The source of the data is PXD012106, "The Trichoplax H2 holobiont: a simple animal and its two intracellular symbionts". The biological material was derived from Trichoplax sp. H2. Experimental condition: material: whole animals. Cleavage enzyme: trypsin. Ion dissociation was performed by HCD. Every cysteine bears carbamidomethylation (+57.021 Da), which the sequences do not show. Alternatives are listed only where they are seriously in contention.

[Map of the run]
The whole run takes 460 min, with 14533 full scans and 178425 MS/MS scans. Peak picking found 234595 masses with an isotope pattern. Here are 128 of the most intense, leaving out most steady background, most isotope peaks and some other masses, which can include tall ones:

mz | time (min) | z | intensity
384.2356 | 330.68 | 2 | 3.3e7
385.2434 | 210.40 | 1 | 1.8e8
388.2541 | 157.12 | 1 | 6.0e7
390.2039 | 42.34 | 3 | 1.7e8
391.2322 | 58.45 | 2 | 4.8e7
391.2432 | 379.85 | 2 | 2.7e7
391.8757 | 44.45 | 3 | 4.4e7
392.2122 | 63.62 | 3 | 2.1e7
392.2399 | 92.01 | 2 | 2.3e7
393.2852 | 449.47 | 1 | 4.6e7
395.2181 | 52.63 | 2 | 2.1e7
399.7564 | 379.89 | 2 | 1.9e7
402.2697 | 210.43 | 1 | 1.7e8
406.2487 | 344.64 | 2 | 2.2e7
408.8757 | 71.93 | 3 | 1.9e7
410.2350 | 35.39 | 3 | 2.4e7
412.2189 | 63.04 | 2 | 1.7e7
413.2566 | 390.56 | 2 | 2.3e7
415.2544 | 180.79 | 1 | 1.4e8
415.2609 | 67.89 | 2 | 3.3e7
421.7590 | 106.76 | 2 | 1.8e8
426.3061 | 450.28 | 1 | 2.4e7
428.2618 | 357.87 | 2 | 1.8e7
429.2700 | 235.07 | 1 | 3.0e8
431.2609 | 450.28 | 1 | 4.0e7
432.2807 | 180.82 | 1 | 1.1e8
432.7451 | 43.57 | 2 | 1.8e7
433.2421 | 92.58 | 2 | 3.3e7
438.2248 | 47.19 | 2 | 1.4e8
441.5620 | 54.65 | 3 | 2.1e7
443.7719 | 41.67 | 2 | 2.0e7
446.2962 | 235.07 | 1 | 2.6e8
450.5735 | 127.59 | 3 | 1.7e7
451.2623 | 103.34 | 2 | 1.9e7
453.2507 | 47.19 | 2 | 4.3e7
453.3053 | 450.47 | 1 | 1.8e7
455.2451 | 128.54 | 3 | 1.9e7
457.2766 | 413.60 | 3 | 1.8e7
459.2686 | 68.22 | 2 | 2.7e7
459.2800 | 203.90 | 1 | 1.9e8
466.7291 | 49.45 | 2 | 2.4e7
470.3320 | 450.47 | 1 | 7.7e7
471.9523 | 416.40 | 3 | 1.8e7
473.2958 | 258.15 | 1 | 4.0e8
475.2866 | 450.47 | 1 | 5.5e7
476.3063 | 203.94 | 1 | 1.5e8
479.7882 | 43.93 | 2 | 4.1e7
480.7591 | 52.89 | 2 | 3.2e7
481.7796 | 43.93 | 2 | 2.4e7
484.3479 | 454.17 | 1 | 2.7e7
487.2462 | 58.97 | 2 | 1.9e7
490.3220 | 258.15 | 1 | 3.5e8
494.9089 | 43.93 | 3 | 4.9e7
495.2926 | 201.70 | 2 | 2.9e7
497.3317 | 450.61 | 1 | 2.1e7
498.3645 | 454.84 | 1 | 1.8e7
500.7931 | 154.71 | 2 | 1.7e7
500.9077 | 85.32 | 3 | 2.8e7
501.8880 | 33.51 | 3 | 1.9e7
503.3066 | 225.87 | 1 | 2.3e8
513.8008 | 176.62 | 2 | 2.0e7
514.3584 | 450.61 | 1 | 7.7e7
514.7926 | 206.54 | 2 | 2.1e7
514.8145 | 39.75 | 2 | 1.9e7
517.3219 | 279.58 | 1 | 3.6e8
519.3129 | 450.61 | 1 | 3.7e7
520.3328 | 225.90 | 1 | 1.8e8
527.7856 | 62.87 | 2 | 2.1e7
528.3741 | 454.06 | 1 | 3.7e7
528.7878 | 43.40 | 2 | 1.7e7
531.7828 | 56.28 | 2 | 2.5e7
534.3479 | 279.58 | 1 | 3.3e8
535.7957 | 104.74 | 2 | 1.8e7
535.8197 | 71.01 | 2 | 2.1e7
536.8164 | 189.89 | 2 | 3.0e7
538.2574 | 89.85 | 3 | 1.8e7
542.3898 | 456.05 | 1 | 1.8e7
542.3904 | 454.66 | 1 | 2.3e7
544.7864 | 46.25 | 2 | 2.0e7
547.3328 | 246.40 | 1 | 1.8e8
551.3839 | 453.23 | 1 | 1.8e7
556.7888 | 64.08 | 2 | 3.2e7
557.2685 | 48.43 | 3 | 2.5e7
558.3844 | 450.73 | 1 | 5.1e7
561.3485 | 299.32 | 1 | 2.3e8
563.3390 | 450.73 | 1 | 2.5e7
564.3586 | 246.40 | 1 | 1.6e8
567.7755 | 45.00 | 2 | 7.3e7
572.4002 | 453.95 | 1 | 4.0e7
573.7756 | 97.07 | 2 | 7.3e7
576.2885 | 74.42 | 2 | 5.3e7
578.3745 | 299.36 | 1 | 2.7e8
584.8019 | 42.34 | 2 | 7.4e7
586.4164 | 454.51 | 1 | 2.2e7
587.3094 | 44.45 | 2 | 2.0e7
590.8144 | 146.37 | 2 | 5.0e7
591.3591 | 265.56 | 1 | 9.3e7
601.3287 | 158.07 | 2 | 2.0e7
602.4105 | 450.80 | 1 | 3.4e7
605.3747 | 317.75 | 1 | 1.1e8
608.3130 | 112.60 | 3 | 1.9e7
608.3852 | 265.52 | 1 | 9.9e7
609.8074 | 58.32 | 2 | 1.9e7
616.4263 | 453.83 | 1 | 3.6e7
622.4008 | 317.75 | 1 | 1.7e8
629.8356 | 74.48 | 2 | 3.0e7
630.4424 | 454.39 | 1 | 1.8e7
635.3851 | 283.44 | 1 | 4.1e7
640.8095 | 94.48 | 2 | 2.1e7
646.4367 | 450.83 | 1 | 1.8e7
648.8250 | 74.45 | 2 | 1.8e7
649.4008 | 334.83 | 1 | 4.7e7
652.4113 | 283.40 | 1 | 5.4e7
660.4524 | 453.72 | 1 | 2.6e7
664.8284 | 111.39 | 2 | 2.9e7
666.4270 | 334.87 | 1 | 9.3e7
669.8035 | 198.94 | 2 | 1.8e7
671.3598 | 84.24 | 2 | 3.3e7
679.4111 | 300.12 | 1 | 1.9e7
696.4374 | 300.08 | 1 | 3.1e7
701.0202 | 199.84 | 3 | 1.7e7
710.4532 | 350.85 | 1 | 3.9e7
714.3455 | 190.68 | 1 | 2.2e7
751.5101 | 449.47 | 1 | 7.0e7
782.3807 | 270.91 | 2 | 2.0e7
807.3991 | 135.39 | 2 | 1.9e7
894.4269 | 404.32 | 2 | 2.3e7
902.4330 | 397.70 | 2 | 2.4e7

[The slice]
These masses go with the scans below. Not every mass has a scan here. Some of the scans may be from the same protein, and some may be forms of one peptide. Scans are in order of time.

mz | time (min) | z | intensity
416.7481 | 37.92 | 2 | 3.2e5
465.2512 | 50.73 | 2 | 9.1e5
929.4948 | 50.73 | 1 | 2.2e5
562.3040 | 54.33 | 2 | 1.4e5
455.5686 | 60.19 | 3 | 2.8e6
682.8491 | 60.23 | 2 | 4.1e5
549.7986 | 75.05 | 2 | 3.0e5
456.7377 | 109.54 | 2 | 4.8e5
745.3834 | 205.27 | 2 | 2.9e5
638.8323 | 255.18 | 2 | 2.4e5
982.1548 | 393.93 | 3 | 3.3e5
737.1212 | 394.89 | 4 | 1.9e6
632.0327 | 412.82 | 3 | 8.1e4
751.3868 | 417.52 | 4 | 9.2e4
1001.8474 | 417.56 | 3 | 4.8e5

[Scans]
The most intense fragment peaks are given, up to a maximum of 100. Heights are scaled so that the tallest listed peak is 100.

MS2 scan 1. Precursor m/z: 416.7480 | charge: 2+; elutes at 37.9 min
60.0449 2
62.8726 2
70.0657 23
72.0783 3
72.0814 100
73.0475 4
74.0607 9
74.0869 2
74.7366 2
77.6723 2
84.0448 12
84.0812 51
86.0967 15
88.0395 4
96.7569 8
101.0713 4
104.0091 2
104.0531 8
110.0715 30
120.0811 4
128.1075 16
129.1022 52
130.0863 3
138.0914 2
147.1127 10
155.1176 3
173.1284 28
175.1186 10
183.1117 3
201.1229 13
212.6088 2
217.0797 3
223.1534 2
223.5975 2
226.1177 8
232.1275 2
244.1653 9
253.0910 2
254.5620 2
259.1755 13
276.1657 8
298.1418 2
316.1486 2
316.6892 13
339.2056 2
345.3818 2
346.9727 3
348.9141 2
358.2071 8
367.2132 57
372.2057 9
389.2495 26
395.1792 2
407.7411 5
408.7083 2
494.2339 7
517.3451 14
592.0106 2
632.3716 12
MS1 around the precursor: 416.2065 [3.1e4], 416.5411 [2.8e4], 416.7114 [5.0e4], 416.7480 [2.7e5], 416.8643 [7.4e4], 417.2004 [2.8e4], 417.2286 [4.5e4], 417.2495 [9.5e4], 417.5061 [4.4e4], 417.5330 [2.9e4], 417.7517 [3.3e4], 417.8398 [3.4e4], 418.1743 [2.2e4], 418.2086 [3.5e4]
Candidates:
1. VTDKLTR (0.99)
Protein: RRM domain-containing protein (TRIADDRAFT_63876, B3RVS7, Trichoplax adhaerens)
Ions assigned: 72.0814 (immonium V) | 74.0607 (immonium T) | 84.0812 (immonium K-NH3) | 86.0967 (immonium L/I) | 88.0395 (immonium D) | 173.1284 (a2) | 175.1186 (y1) | 183.1117 (b2-H2O) | 201.1229 (b2) | 217.0797 (int. TD) | 259.1755 (y4++) | 276.1657 (y2) | 298.1418 (b3-H2O) | 316.1486 (b3) | 316.6892 (y5++) | 358.2071 (y6-H2O++) | 367.2132 (y6++) | 389.2495 (y3) | 407.7411 (precursor-H2O++) | 517.3451 (y4) | 632.3716 (y5)

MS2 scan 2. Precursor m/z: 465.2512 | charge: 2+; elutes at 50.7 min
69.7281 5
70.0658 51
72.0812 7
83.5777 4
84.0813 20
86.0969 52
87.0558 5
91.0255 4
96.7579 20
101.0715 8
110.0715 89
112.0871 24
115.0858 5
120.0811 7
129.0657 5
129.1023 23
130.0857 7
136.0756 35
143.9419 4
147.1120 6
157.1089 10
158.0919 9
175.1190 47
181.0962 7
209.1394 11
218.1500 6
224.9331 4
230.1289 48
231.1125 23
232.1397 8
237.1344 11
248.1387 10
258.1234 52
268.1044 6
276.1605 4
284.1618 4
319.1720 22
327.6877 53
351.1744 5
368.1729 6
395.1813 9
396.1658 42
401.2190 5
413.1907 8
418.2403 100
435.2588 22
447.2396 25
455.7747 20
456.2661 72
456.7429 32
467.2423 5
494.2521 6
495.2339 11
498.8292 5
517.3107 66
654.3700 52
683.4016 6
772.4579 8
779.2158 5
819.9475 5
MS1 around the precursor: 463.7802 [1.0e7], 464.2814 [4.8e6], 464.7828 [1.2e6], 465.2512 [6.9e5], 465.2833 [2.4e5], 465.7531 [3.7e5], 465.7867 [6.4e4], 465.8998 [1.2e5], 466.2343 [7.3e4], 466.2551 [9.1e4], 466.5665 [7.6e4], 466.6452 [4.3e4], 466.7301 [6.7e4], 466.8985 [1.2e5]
Candidates:
1. QFHVVSGR (0.99)
Protein: RRM domain-containing protein (TRIADDRAFT_63876, B3RVS7, Trichoplax adhaerens)
Ions assigned: 72.0812 (immonium V) | 101.0715 (a1) | 110.0715 (immonium H) | 112.0871 (immonium R-NH3) | 120.0811 (immonium F) | 157.1089 (y1-H2O) | 158.0919 (y1-NH3) | 175.1190 (y1) | 209.1394 (int. HV-CO) | 232.1397 (y2) | 237.1344 (int. HV) | 248.1387 (a2) | 258.1234 (b2-H2O) | 319.1720 (y3) | 327.6877 (y6++) | 395.1813 (b3-H2O) | 396.1658 (b3-NH3) | 401.2190 (y7++) | 413.1907 (b3) | 418.2403 (y4) | 456.7429 (precursor-NH3++) | 494.2521 (b4-H2O) | 495.2339 (b4-NH3) | 517.3107 (y5) | 654.3700 (y6)

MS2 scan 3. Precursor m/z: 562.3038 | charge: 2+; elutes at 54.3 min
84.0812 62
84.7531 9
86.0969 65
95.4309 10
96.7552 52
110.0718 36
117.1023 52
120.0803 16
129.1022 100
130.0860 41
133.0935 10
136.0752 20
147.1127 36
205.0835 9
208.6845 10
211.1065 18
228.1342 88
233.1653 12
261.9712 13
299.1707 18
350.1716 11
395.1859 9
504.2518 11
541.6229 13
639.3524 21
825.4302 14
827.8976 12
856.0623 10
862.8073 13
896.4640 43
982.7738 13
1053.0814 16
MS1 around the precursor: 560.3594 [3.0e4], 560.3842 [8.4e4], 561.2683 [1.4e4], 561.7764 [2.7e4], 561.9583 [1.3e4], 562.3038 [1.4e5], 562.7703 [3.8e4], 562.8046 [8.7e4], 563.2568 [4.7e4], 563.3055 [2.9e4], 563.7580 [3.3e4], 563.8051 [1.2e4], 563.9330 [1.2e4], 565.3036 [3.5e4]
Candidates:
1. VQAWHQNIK (0.99)
Protein: glutathione transferase (TRIADDRAFT_59619, B3S5H7, Trichoplax adhaerens)
Ions assigned: 84.0812 (immonium K-NH3) | 86.0969 (immonium L/I) | 110.0718 (immonium H) | 129.1022 (y1-H2O) | 130.0860 (y1-NH3) | 147.1127 (y1) | 211.1065 (b2-NH3) | 228.1342 (b2) | 299.1707 (b3) | 504.2518 (y8-NH3++) | 639.3524 (y5) | 825.4302 (y6) | 896.4640 (y7)

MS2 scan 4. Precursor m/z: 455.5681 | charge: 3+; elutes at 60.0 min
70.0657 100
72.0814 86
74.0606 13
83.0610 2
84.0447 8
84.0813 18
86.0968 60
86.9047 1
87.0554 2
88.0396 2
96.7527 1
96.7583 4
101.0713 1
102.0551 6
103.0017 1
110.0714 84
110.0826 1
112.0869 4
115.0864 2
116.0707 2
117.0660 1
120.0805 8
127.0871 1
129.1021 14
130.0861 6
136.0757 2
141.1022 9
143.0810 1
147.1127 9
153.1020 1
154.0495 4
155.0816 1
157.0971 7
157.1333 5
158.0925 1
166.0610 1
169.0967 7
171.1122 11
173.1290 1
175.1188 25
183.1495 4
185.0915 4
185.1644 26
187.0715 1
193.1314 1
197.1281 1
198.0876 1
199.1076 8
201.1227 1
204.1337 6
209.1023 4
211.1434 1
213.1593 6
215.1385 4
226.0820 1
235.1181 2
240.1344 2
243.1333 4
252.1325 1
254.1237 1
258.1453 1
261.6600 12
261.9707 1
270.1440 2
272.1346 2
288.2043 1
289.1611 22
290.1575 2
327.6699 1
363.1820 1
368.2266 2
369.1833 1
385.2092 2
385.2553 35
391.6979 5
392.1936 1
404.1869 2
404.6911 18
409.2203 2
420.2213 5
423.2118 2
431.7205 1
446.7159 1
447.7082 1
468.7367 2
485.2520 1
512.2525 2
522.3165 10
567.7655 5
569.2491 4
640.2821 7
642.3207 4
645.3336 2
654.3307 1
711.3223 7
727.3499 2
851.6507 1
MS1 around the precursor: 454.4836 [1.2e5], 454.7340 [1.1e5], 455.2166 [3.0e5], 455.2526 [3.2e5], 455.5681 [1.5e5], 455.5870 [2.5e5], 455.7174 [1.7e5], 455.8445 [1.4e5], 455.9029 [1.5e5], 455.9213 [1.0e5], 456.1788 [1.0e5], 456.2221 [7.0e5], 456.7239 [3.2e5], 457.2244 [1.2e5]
Candidates:
1. VLESGPHQLDNR (0.99)
Protein: RRM domain-containing protein (TRIADDRAFT_63876, B3RVS7, Trichoplax adhaerens)
Ions assigned: 70.0657 (immonium P) | 72.0814 (immonium V) | 84.0447 (immonium E-H2O) | 86.0968 (immonium L/I) | 87.0554 (immonium N) | 88.0396 (immonium D) | 101.0713 (immonium Q) | 102.0551 (immonium E) | 110.0714 (immonium H) | 112.0869 (immonium R-NH3) | 127.0871 (int. GP-CO) | 155.0816 (int. GP) | 158.0925 (y1-NH3) | 175.1188 (y1) | 185.1644 (a2) | 213.1593 (b2) | 215.1385 (int. LE-CO) | 235.1181 (int. PH) | 243.1333 (int. LE) | 272.1346 (y2-NH3) | 289.1611 (y2) | 391.6979 (y6++) | 404.1869 (y3) | 468.7367 (y8++) | 512.2525 (y9++) | 567.7655 (y10-H2O++) | 645.3336 (y5)

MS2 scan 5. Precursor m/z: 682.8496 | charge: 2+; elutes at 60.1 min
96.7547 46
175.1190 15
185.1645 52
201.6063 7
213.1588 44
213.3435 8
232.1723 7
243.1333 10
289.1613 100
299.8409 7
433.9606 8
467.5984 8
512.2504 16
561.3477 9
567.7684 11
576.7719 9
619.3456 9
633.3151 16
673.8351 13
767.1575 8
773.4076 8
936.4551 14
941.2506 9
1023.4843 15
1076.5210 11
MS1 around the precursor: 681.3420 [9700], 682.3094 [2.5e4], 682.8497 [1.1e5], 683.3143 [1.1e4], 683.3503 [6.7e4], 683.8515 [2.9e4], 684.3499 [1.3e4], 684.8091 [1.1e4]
The same neutral mass as scan 4, at another charge and at about the same time. Shared peaks include that scan's b2, y1, y2 and y9++.
Candidates:
1. VLESGPHQLDNR (0.99)
Protein: RRM domain-containing protein (TRIADDRAFT_63876, B3RVS7, Trichoplax adhaerens)
Ions assigned: 175.1190 (y1) | 185.1645 (a2) | 213.1588 (b2) | 243.1333 (int. LE) | 289.1613 (y2) | 512.2504 (y9++) | 567.7684 (y10-H2O++) | 576.7719 (y10++) | 633.3151 (y11++) | 673.8351 (precursor-H2O++) | 936.4551 (y8) | 1023.4843 (y9) | 1076.5210 (b10)

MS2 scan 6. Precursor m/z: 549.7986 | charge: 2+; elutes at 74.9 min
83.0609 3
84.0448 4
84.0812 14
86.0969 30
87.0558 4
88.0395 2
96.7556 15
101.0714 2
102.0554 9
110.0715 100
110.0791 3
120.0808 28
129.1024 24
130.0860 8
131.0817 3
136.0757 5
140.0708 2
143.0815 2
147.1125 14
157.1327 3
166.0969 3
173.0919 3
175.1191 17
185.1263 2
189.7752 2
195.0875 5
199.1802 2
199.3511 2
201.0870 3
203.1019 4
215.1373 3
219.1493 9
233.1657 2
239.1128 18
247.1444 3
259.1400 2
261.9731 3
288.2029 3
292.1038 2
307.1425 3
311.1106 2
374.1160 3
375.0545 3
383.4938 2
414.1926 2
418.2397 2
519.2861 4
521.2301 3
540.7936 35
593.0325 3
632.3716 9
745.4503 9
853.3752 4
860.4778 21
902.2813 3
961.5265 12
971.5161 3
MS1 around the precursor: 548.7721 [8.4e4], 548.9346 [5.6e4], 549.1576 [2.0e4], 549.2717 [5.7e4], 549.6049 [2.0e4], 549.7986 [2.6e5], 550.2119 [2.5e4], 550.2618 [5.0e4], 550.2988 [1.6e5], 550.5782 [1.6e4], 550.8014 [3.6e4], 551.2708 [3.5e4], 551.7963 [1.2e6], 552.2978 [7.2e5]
Candidates:
1. HTDLITAATR (0.99)
Protein: glutathione transferase (TRIADDRAFT_59619, B3S5H7, Trichoplax adhaerens)
Ions assigned: 86.0969 (immonium L/I) | 88.0395 (immonium D) | 110.0715 (immonium H) | 143.0815 (int. AA) | 173.0919 (int. TA) | 175.1191 (y1) | 215.1373 (int. IT) | 239.1128 (b2) | 259.1400 (y2-NH3) | 418.2397 (y4) | 519.2861 (y5) | 540.7936 (precursor-H2O++) | 632.3716 (y6) | 745.4503 (y7) | 860.4778 (y8) | 961.5265 (y9)

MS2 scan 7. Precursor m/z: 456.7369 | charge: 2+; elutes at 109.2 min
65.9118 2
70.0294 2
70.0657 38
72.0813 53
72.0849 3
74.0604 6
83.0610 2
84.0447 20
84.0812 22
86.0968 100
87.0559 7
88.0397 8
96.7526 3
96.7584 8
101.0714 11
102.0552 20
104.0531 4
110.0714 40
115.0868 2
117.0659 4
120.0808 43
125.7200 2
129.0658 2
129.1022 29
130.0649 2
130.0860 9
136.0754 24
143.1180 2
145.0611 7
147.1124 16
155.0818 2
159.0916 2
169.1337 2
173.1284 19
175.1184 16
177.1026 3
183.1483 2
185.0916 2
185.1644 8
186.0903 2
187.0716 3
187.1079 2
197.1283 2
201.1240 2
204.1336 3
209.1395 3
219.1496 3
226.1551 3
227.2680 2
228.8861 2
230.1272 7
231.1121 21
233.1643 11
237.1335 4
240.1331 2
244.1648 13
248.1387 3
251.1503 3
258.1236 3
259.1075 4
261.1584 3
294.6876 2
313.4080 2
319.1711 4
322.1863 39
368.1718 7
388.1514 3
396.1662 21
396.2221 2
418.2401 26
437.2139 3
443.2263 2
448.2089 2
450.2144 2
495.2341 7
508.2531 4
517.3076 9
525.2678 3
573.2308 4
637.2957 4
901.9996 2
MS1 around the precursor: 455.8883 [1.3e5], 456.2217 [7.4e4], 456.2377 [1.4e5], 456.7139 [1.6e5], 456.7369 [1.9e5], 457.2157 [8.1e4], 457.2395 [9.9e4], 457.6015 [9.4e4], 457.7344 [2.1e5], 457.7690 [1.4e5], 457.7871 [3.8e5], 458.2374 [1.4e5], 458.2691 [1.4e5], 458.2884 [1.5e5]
Relative to scan 2, the neutral mass is about 17.03 Da lighter. Shared peaks include that scan's y1, y3, y4 and y5. Shifted by that mass: scan 2's b3 to 396.1662.
Candidates:
1. (pyro)-QFHVVSGR (0.90)
Protein: RRM domain-containing protein (TRIADDRAFT_63876, B3RVS7, Trichoplax adhaerens)
Ions assigned: 72.0813 (immonium V) | 84.0447 (a1) | 101.0714 (immonium Q) | 110.0714 (immonium H) | 120.0808 (immonium F) | 175.1184 (y1) | 231.1121 (a2) | 259.1075 (b2) | 319.1711 (y3) | 368.1718 (a3) | 396.1662 (b3) | 418.2401 (y4) | 495.2341 (b4) | 517.3076 (y5)

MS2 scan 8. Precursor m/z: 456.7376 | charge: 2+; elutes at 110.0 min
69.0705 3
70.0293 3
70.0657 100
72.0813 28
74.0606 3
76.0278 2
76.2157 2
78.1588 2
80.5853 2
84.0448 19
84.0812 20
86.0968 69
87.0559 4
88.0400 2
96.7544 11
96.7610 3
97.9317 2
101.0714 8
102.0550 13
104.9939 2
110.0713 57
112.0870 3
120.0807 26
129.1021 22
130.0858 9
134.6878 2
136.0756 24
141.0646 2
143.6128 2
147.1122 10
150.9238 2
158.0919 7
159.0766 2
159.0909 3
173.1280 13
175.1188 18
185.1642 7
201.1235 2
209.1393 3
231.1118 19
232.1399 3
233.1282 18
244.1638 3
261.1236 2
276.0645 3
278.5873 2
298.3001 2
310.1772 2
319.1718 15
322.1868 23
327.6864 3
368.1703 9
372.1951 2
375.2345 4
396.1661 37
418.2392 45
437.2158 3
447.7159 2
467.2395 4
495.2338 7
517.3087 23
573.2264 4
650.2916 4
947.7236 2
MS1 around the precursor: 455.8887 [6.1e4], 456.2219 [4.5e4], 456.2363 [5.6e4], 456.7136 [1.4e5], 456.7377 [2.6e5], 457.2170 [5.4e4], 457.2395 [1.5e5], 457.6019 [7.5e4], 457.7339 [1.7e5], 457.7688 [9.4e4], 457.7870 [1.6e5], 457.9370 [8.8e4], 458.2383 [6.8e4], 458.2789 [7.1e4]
Same precursor as scan 7. Recurring here: scan 7's b3, b4, y1, y3, y4 and y5.
Candidates:
1. (pyro)-QFHVVSGR (0.99)
Protein: RRM domain-containing protein (TRIADDRAFT_63876, B3RVS7, Trichoplax adhaerens)
Ions assigned: 72.0813 (immonium V) | 84.0448 (a1) | 101.0714 (immonium Q) | 110.0713 (immonium H) | 112.0870 (immonium R-NH3) | 120.0807 (immonium F) | 158.0919 (y1-NH3) | 175.1188 (y1) | 231.1118 (a2) | 232.1399 (y2) | 319.1718 (y3) | 327.6864 (y6++) | 368.1703 (a3) | 396.1661 (b3) | 418.2392 (y4) | 467.2395 (a4) | 495.2338 (b4) | 517.3087 (y5)

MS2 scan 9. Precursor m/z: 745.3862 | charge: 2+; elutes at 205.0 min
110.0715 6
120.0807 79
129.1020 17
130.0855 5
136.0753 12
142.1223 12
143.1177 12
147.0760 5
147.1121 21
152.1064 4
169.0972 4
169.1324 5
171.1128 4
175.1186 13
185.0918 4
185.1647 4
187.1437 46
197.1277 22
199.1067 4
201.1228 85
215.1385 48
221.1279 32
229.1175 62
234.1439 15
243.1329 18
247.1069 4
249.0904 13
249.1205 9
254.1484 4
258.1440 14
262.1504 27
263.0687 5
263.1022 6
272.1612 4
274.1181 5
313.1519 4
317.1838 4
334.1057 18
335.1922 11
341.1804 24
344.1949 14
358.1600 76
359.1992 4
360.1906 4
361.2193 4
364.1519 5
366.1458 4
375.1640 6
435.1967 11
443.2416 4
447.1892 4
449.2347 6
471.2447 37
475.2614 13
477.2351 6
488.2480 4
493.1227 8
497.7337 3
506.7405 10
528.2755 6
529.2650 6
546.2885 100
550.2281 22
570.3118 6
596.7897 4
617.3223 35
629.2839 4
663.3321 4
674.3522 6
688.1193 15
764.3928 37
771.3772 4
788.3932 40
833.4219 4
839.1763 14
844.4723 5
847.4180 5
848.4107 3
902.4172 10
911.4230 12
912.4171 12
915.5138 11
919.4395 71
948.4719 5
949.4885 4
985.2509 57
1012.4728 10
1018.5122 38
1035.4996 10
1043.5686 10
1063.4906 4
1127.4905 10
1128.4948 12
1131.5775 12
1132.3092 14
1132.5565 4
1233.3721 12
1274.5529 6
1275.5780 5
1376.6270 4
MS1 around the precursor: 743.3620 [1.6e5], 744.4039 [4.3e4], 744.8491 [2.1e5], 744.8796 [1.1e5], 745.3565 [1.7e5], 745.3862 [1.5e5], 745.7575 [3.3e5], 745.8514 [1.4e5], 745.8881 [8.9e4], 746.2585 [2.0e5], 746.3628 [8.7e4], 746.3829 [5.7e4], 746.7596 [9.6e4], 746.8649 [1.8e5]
Candidates:
1. DIELVMNQANVSR via the M+1 peak (0.90)
Protein: NAC-A/B domain-containing protein (TRIADDRAFT_38286, B3S8H1, Trichoplax adhaerens)
Ions assigned: 175.1186 (y1) | 201.1228 (a2) | 229.1175 (b2) | 262.1504 (y2) | 344.1949 (y3-NH3) | 358.1600 (b3) | 361.2193 (y3) | 471.2447 (b4) | 475.2614 (y4) | 570.3118 (b5) | 674.3522 (y6) | 771.3772 (y7-NH3) | 788.3932 (y7) | 902.4172 (y8-NH3) | 919.4395 (y8) | 1018.5122 (y9)
Likely co-fragmented peptide: LTFDTM(ox)FAPNTSK [z=2] - 147.1121 (y1) | 215.1385 (b2) | 234.1439 (y2) | 335.1922 (y3) | 449.2347 (y4) | 477.2351 (b4) | 546.2885 (y5) | 617.3223 (y6) | 764.3928 (y7) | 911.4230 (y8) | 1012.4728 (y9)

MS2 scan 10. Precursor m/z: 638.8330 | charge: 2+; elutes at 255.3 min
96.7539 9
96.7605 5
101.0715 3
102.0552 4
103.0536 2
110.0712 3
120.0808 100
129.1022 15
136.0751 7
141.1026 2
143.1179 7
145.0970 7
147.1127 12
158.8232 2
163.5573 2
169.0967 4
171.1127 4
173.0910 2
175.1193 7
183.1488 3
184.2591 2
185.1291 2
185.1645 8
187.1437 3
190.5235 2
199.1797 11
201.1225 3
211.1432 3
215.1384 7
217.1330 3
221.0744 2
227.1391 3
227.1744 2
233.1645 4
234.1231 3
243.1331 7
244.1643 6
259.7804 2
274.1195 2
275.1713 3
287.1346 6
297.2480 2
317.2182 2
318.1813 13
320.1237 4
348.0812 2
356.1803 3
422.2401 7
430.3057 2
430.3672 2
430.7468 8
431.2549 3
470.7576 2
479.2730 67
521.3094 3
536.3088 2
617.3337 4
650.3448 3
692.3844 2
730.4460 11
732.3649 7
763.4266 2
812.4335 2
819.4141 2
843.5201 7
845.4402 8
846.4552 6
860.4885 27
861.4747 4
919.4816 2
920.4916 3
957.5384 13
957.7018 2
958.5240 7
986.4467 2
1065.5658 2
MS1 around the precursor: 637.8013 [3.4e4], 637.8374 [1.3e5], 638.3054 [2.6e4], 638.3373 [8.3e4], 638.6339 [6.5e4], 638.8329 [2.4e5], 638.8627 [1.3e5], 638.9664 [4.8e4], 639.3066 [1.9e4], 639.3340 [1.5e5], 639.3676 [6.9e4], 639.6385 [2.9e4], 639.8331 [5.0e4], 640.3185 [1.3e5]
Candidates:
1. GDFPPIEVFQK (0.99)
Protein: EH domain-containing protein (TRIADDRAFT_25492, B3RY77, Trichoplax adhaerens)
Ions assigned: 101.0715 (immonium Q) | 102.0552 (immonium E) | 120.0808 (immonium F) | 129.1022 (y1-H2O) | 147.1127 (y1) | 183.1488 (int. PI-CO) | 211.1432 (int. PI) | 215.1384 (int. IE-CO) | 243.1331 (int. IE) | 275.1713 (y2) | 320.1237 (b3) | 422.2401 (y3) | 430.7468 (y7++) | 470.7576 (y8-NH3++) | 479.2730 (y8++) | 521.3094 (y4) | 536.3088 (int. PPIEV) | 650.3448 (y5) | 763.4266 (y6) | 860.4885 (y7) | 957.5384 (y8)

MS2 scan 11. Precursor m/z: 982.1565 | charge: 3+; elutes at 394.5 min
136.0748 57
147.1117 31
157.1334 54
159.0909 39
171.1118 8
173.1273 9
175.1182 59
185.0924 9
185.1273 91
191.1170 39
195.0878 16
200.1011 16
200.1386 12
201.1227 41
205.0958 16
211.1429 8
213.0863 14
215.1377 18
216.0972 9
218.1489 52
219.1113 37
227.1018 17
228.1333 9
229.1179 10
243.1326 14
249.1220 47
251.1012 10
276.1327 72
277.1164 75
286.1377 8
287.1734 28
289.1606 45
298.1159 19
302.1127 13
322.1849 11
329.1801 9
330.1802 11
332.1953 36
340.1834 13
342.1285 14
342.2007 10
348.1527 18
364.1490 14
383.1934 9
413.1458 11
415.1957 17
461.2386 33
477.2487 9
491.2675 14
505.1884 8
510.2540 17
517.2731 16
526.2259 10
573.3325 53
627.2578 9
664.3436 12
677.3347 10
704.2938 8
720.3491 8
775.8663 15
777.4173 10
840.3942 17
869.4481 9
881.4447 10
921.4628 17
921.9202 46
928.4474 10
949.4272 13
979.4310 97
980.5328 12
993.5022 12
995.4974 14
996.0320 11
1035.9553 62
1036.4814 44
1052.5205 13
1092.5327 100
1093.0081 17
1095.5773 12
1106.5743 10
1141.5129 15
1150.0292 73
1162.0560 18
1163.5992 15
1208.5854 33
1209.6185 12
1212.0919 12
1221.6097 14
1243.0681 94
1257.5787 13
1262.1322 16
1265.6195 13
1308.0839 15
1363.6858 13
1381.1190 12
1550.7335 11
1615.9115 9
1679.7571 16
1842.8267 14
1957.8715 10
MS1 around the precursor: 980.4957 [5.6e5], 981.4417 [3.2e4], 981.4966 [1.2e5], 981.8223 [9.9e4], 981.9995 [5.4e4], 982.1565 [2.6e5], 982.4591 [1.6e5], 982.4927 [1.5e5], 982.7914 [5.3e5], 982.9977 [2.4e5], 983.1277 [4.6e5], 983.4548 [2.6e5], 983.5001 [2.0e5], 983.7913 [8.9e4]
Candidates:
1. GFAFVTFANPADVDKVLESGPHQLDNR (0.90)
Protein: RRM domain-containing protein (TRIADDRAFT_63876, B3RVS7, Trichoplax adhaerens)
Ions assigned: 175.1182 (y1) | 205.0958 (b2) | 276.1327 (b3) | 289.1606 (y2) | 517.2731 (y4) | 995.4974 (y18++) | 1052.5205 (b10) | 1212.0919 (y22++) | 1262.1322 (b24-H2O++) | 1265.6195 (y11)

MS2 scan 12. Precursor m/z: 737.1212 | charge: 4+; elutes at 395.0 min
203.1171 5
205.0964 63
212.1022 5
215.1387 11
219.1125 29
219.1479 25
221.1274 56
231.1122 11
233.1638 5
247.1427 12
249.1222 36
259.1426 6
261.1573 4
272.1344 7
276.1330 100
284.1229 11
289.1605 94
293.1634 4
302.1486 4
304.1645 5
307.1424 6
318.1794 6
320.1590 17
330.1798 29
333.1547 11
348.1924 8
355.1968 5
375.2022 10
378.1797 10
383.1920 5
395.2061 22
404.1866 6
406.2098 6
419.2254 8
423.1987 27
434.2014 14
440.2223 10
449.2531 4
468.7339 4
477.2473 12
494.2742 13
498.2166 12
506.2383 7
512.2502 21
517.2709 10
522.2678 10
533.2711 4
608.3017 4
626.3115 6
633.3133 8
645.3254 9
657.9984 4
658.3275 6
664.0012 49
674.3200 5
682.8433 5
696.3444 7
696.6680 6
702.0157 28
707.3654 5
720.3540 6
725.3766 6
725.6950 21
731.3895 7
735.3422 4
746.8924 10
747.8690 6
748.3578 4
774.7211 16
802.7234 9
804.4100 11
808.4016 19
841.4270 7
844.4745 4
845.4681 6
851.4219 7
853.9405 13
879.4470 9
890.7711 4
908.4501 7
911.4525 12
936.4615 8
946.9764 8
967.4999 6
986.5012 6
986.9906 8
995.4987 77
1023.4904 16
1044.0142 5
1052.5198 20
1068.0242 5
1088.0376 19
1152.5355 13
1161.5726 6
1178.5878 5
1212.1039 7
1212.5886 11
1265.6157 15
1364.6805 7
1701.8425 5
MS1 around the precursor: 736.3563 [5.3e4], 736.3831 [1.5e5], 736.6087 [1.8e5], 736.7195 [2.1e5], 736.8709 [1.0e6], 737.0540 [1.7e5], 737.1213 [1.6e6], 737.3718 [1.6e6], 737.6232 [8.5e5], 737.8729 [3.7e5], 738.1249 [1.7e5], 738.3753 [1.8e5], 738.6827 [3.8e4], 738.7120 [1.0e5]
Candidates:
1. GFAFVTFANPADVDKVLESGPHQLDNR via the M+1 peak (0.99)
Protein: RRM domain-containing protein (TRIADDRAFT_63876, B3RVS7, Trichoplax adhaerens)
Ions assigned: 205.0964 (b2) | 212.1022 (int. NP) | 219.1125 (int. FA) | 219.1479 (int. FV-CO) | 221.1274 (int. TF-CO) | 231.1122 (int. TF-H2O) | 247.1427 (int. FV) | 249.1222 (int. TF) | 259.1426 (y4++) | 272.1344 (y2-NH3) | 276.1330 (b3) | 284.1229 (int. PAD) | 289.1605 (y2) | 302.1486 (int. TFA-H2O) | 318.1794 (int. AFV) | 320.1590 (int. TFA) | 330.1798 (int. FVT-H2O) | 333.1547 (int. FAN) | 348.1924 (int. FVT) | 383.1920 (int. PADV) | 395.2061 (a4) | 404.1866 (y3) | 419.2254 (int. AFVT) | 423.1987 (b4) | 434.2014 (int. TFAN) | 440.2223 (y7++) | 468.7339 (y8++) | 494.2742 (a5) | 498.2166 (int. PADVD) | 512.2502 (y9++) | 517.2709 (y4) | 522.2678 (b5) | 626.3115 (int. PADVDK) | 633.3133 (y11++) | 645.3254 (y5) | 664.0012 (y18+++) | 682.8433 (y12++) | 702.0157 (y19+++) | 725.6950 (y20+++) | 746.8924 (y13++) | 774.7211 (y21+++) | 804.4100 (y14++) | 808.4016 (y22+++) | 841.4270 (b8) | 853.9405 (y15++) | 879.4470 (y7) | 911.4525 (y16++) | 936.4615 (y8) | 946.9764 (y17++) | 986.5012 (y18-H2O++) | 986.9906 (y18-NH3++) | 995.4987 (y18++) | 1023.4904 (y9) | 1044.0142 (y19-NH3++) | 1052.5198 (b10) | 1088.0376 (y20++) | 1152.5355 (y10) | 1161.5726 (y21++) | 1212.1039 (y22++) | 1265.6157 (y11) | 1364.6805 (y12)

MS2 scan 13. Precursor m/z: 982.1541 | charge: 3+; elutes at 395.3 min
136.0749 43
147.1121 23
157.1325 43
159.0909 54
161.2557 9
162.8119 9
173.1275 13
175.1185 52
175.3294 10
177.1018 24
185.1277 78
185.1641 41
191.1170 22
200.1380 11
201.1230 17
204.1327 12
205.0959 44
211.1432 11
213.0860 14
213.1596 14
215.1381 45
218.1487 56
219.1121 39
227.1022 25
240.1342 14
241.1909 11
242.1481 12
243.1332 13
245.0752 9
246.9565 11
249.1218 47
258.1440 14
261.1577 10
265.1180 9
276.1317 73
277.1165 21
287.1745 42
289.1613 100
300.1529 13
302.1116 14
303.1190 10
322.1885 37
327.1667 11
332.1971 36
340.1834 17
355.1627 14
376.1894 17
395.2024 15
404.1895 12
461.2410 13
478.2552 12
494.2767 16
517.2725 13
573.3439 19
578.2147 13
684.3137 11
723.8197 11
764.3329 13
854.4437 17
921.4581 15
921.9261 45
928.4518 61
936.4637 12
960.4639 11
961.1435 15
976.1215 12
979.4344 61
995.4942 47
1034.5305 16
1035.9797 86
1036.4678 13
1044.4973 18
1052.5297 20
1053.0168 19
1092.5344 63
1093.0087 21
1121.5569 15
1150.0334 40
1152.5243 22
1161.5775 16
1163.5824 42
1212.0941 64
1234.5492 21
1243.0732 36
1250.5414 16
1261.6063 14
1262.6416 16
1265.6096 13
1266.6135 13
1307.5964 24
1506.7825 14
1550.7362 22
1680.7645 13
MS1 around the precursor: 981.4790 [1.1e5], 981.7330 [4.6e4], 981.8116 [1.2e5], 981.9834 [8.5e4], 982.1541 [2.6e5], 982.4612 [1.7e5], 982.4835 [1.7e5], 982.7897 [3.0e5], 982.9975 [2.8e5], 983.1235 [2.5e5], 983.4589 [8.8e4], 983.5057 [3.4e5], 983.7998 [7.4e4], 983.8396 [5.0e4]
The same precursor as scan 11. The peaks in common include that scan's b3, b10, y1, y2, y4, y11, y18++ and y22++.
Candidates:
1. GFAFVTFANPADVDKVLESGPHQLDNR (0.99)
Protein: RRM domain-containing protein (TRIADDRAFT_63876, B3RVS7, Trichoplax adhaerens)
Ions assigned: 175.1185 (y1) | 177.1018 (a2) | 205.0959 (b2) | 276.1317 (b3) | 289.1613 (y2) | 404.1895 (y3) | 517.2725 (y4) | 936.4637 (y8) | 995.4942 (y18++) | 1052.5297 (b10) | 1152.5243 (y10) | 1161.5775 (y21++) | 1212.0941 (y22++) | 1262.6416 (b24-NH3++) | 1265.6096 (y11) | 1266.6135 (y11 isotope)

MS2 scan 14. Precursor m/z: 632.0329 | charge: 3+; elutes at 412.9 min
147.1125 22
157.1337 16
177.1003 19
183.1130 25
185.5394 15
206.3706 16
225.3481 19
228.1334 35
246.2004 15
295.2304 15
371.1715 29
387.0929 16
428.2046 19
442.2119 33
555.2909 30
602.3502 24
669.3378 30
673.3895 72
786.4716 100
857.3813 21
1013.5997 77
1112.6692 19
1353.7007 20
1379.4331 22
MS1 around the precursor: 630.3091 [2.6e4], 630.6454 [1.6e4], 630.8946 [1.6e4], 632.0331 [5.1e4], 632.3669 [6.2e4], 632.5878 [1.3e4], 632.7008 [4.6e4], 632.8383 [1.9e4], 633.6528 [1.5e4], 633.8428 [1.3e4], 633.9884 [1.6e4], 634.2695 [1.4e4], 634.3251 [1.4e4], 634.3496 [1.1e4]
Candidates:
1. LNPICAIVGGILAQDVIK (0.90)
Protein: THIF-type NAD/FAD binding fold domain-containing protein (TRIADDRAFT_51819, B3RKZ2, Trichoplax adhaerens)
Ions assigned: 147.1125 (y1) | 228.1334 (b2) | 371.1715 (int. PIC) | 442.2119 (int. PICA) | 602.3502 (y5) | 669.3378 (b6) | 673.3895 (y6) | 786.4716 (y7) | 1013.5997 (y10) | 1112.6692 (y11)

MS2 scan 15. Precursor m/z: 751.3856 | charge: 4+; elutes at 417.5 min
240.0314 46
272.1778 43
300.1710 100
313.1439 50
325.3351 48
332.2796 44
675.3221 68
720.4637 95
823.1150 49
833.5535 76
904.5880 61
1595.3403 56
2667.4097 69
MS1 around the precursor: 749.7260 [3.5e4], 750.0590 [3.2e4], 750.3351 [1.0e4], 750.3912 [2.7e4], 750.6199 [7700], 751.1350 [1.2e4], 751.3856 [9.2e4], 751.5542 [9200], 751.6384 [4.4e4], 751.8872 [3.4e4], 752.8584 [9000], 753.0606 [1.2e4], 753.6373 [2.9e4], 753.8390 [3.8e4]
Candidates:
1. IWVLADHDGDNLLDDEEFALALYLIK via the M+1 peak (0.60)
2. anything else (0.40)
Protein: EH domain-containing protein (TRIADDRAFT_25492, B3RY77, Trichoplax adhaerens), if the peptide is right
Ions assigned: 272.1778 (a2) | 300.1710 (b2) | 675.3221 (b12++) | 720.4637 (y6) | 833.5535 (y7) | 904.5880 (y8)

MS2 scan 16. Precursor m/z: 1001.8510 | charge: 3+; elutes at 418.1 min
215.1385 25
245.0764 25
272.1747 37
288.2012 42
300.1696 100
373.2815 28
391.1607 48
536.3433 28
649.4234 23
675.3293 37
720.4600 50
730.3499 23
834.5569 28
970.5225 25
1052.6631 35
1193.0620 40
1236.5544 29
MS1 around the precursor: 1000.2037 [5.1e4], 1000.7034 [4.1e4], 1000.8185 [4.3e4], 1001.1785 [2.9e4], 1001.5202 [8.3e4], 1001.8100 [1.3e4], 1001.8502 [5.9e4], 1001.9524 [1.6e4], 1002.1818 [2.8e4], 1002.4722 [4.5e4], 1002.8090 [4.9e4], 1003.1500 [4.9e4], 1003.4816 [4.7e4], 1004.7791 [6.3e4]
Candidates:
1. IWVLADHDGDNLLDDEEFALALYLIK via the M+2 peak (0.90)
Protein: EH domain-containing protein (TRIADDRAFT_25492, B3RY77, Trichoplax adhaerens)
Ions assigned: 245.0764 (int. DE) | 272.1747 (a2) | 300.1696 (b2) | 373.2815 (y3) | 536.3433 (y4) | 649.4234 (y5) | 675.3293 (b12++) | 720.4600 (y6) | 1236.5544 (b11)

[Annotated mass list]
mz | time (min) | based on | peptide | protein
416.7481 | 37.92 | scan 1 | VTDKLTR | RRM domain-containing protein (B3RVS7)
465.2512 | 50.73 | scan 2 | QFHVVSGR | RRM domain-containing protein (B3RVS7)
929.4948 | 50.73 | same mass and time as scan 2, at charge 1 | QFHVVSGR | RRM domain-containing protein (B3RVS7)
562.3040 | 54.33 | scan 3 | VQAWHQNIK | glutathione transferase (B3S5H7)
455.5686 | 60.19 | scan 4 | VLESGPHQLDNR | RRM domain-containing protein (B3RVS7)
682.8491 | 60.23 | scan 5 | VLESGPHQLDNR | RRM domain-containing protein (B3RVS7)
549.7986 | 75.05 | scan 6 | HTDLITAATR | glutathione transferase (B3S5H7)
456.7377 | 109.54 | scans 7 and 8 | (pyro)-QFHVVSGR | RRM domain-containing protein (B3RVS7)
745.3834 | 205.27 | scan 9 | DIELVMNQANVSR via the M+1 peak | NAC-A/B domain-containing protein (B3S8H1)
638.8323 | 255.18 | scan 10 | GDFPPIEVFQK | EH domain-containing protein (B3RY77)
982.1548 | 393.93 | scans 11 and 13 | GFAFVTFANPADVDKVLESGPHQLDNR | RRM domain-containing protein (B3RVS7)
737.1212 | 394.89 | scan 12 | GFAFVTFANPADVDKVLESGPHQLDNR via the M+1 peak | RRM domain-containing protein (B3RVS7)
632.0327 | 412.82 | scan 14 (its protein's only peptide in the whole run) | LNPICAIVGGILAQDVIK | THIF-type NAD/FAD binding fold domain-containing protein (B3RKZ2) (rests on one peptide)
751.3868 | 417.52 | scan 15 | IWVLADHDGDNLLDDEEFALALYLIK via the M+1 peak (uncertain) | EH domain-containing protein (B3RY77), if the peptide is right
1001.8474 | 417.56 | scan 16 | IWVLADHDGDNLLDDEEFALALYLIK via the M+2 peak | EH domain-containing protein (B3RY77)

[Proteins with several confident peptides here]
- Scans 1, 2, 4, 5, 7, 8, 11, 12 and 13: 4 peptides of RRM domain-containing protein (TRIADDRAFT_63876, B3RVS7, Trichoplax adhaerens). These scans cover residues 115-141, 196-202 and 225-232 of its 331 residues.
- Scans 3 and 6: 2 peptides of glutathione transferase (TRIADDRAFT_59619, B3S5H7, Trichoplax adhaerens). These scans cover residues 33-42 and 193-201 of its 231 residues.
- Scans 10 and 16: 2 peptides of EH domain-containing protein (TRIADDRAFT_25492, B3RY77, Trichoplax adhaerens). These scans cover residues 347-357 and 478-503 of its 572 residues. Scan 15 may belong here too.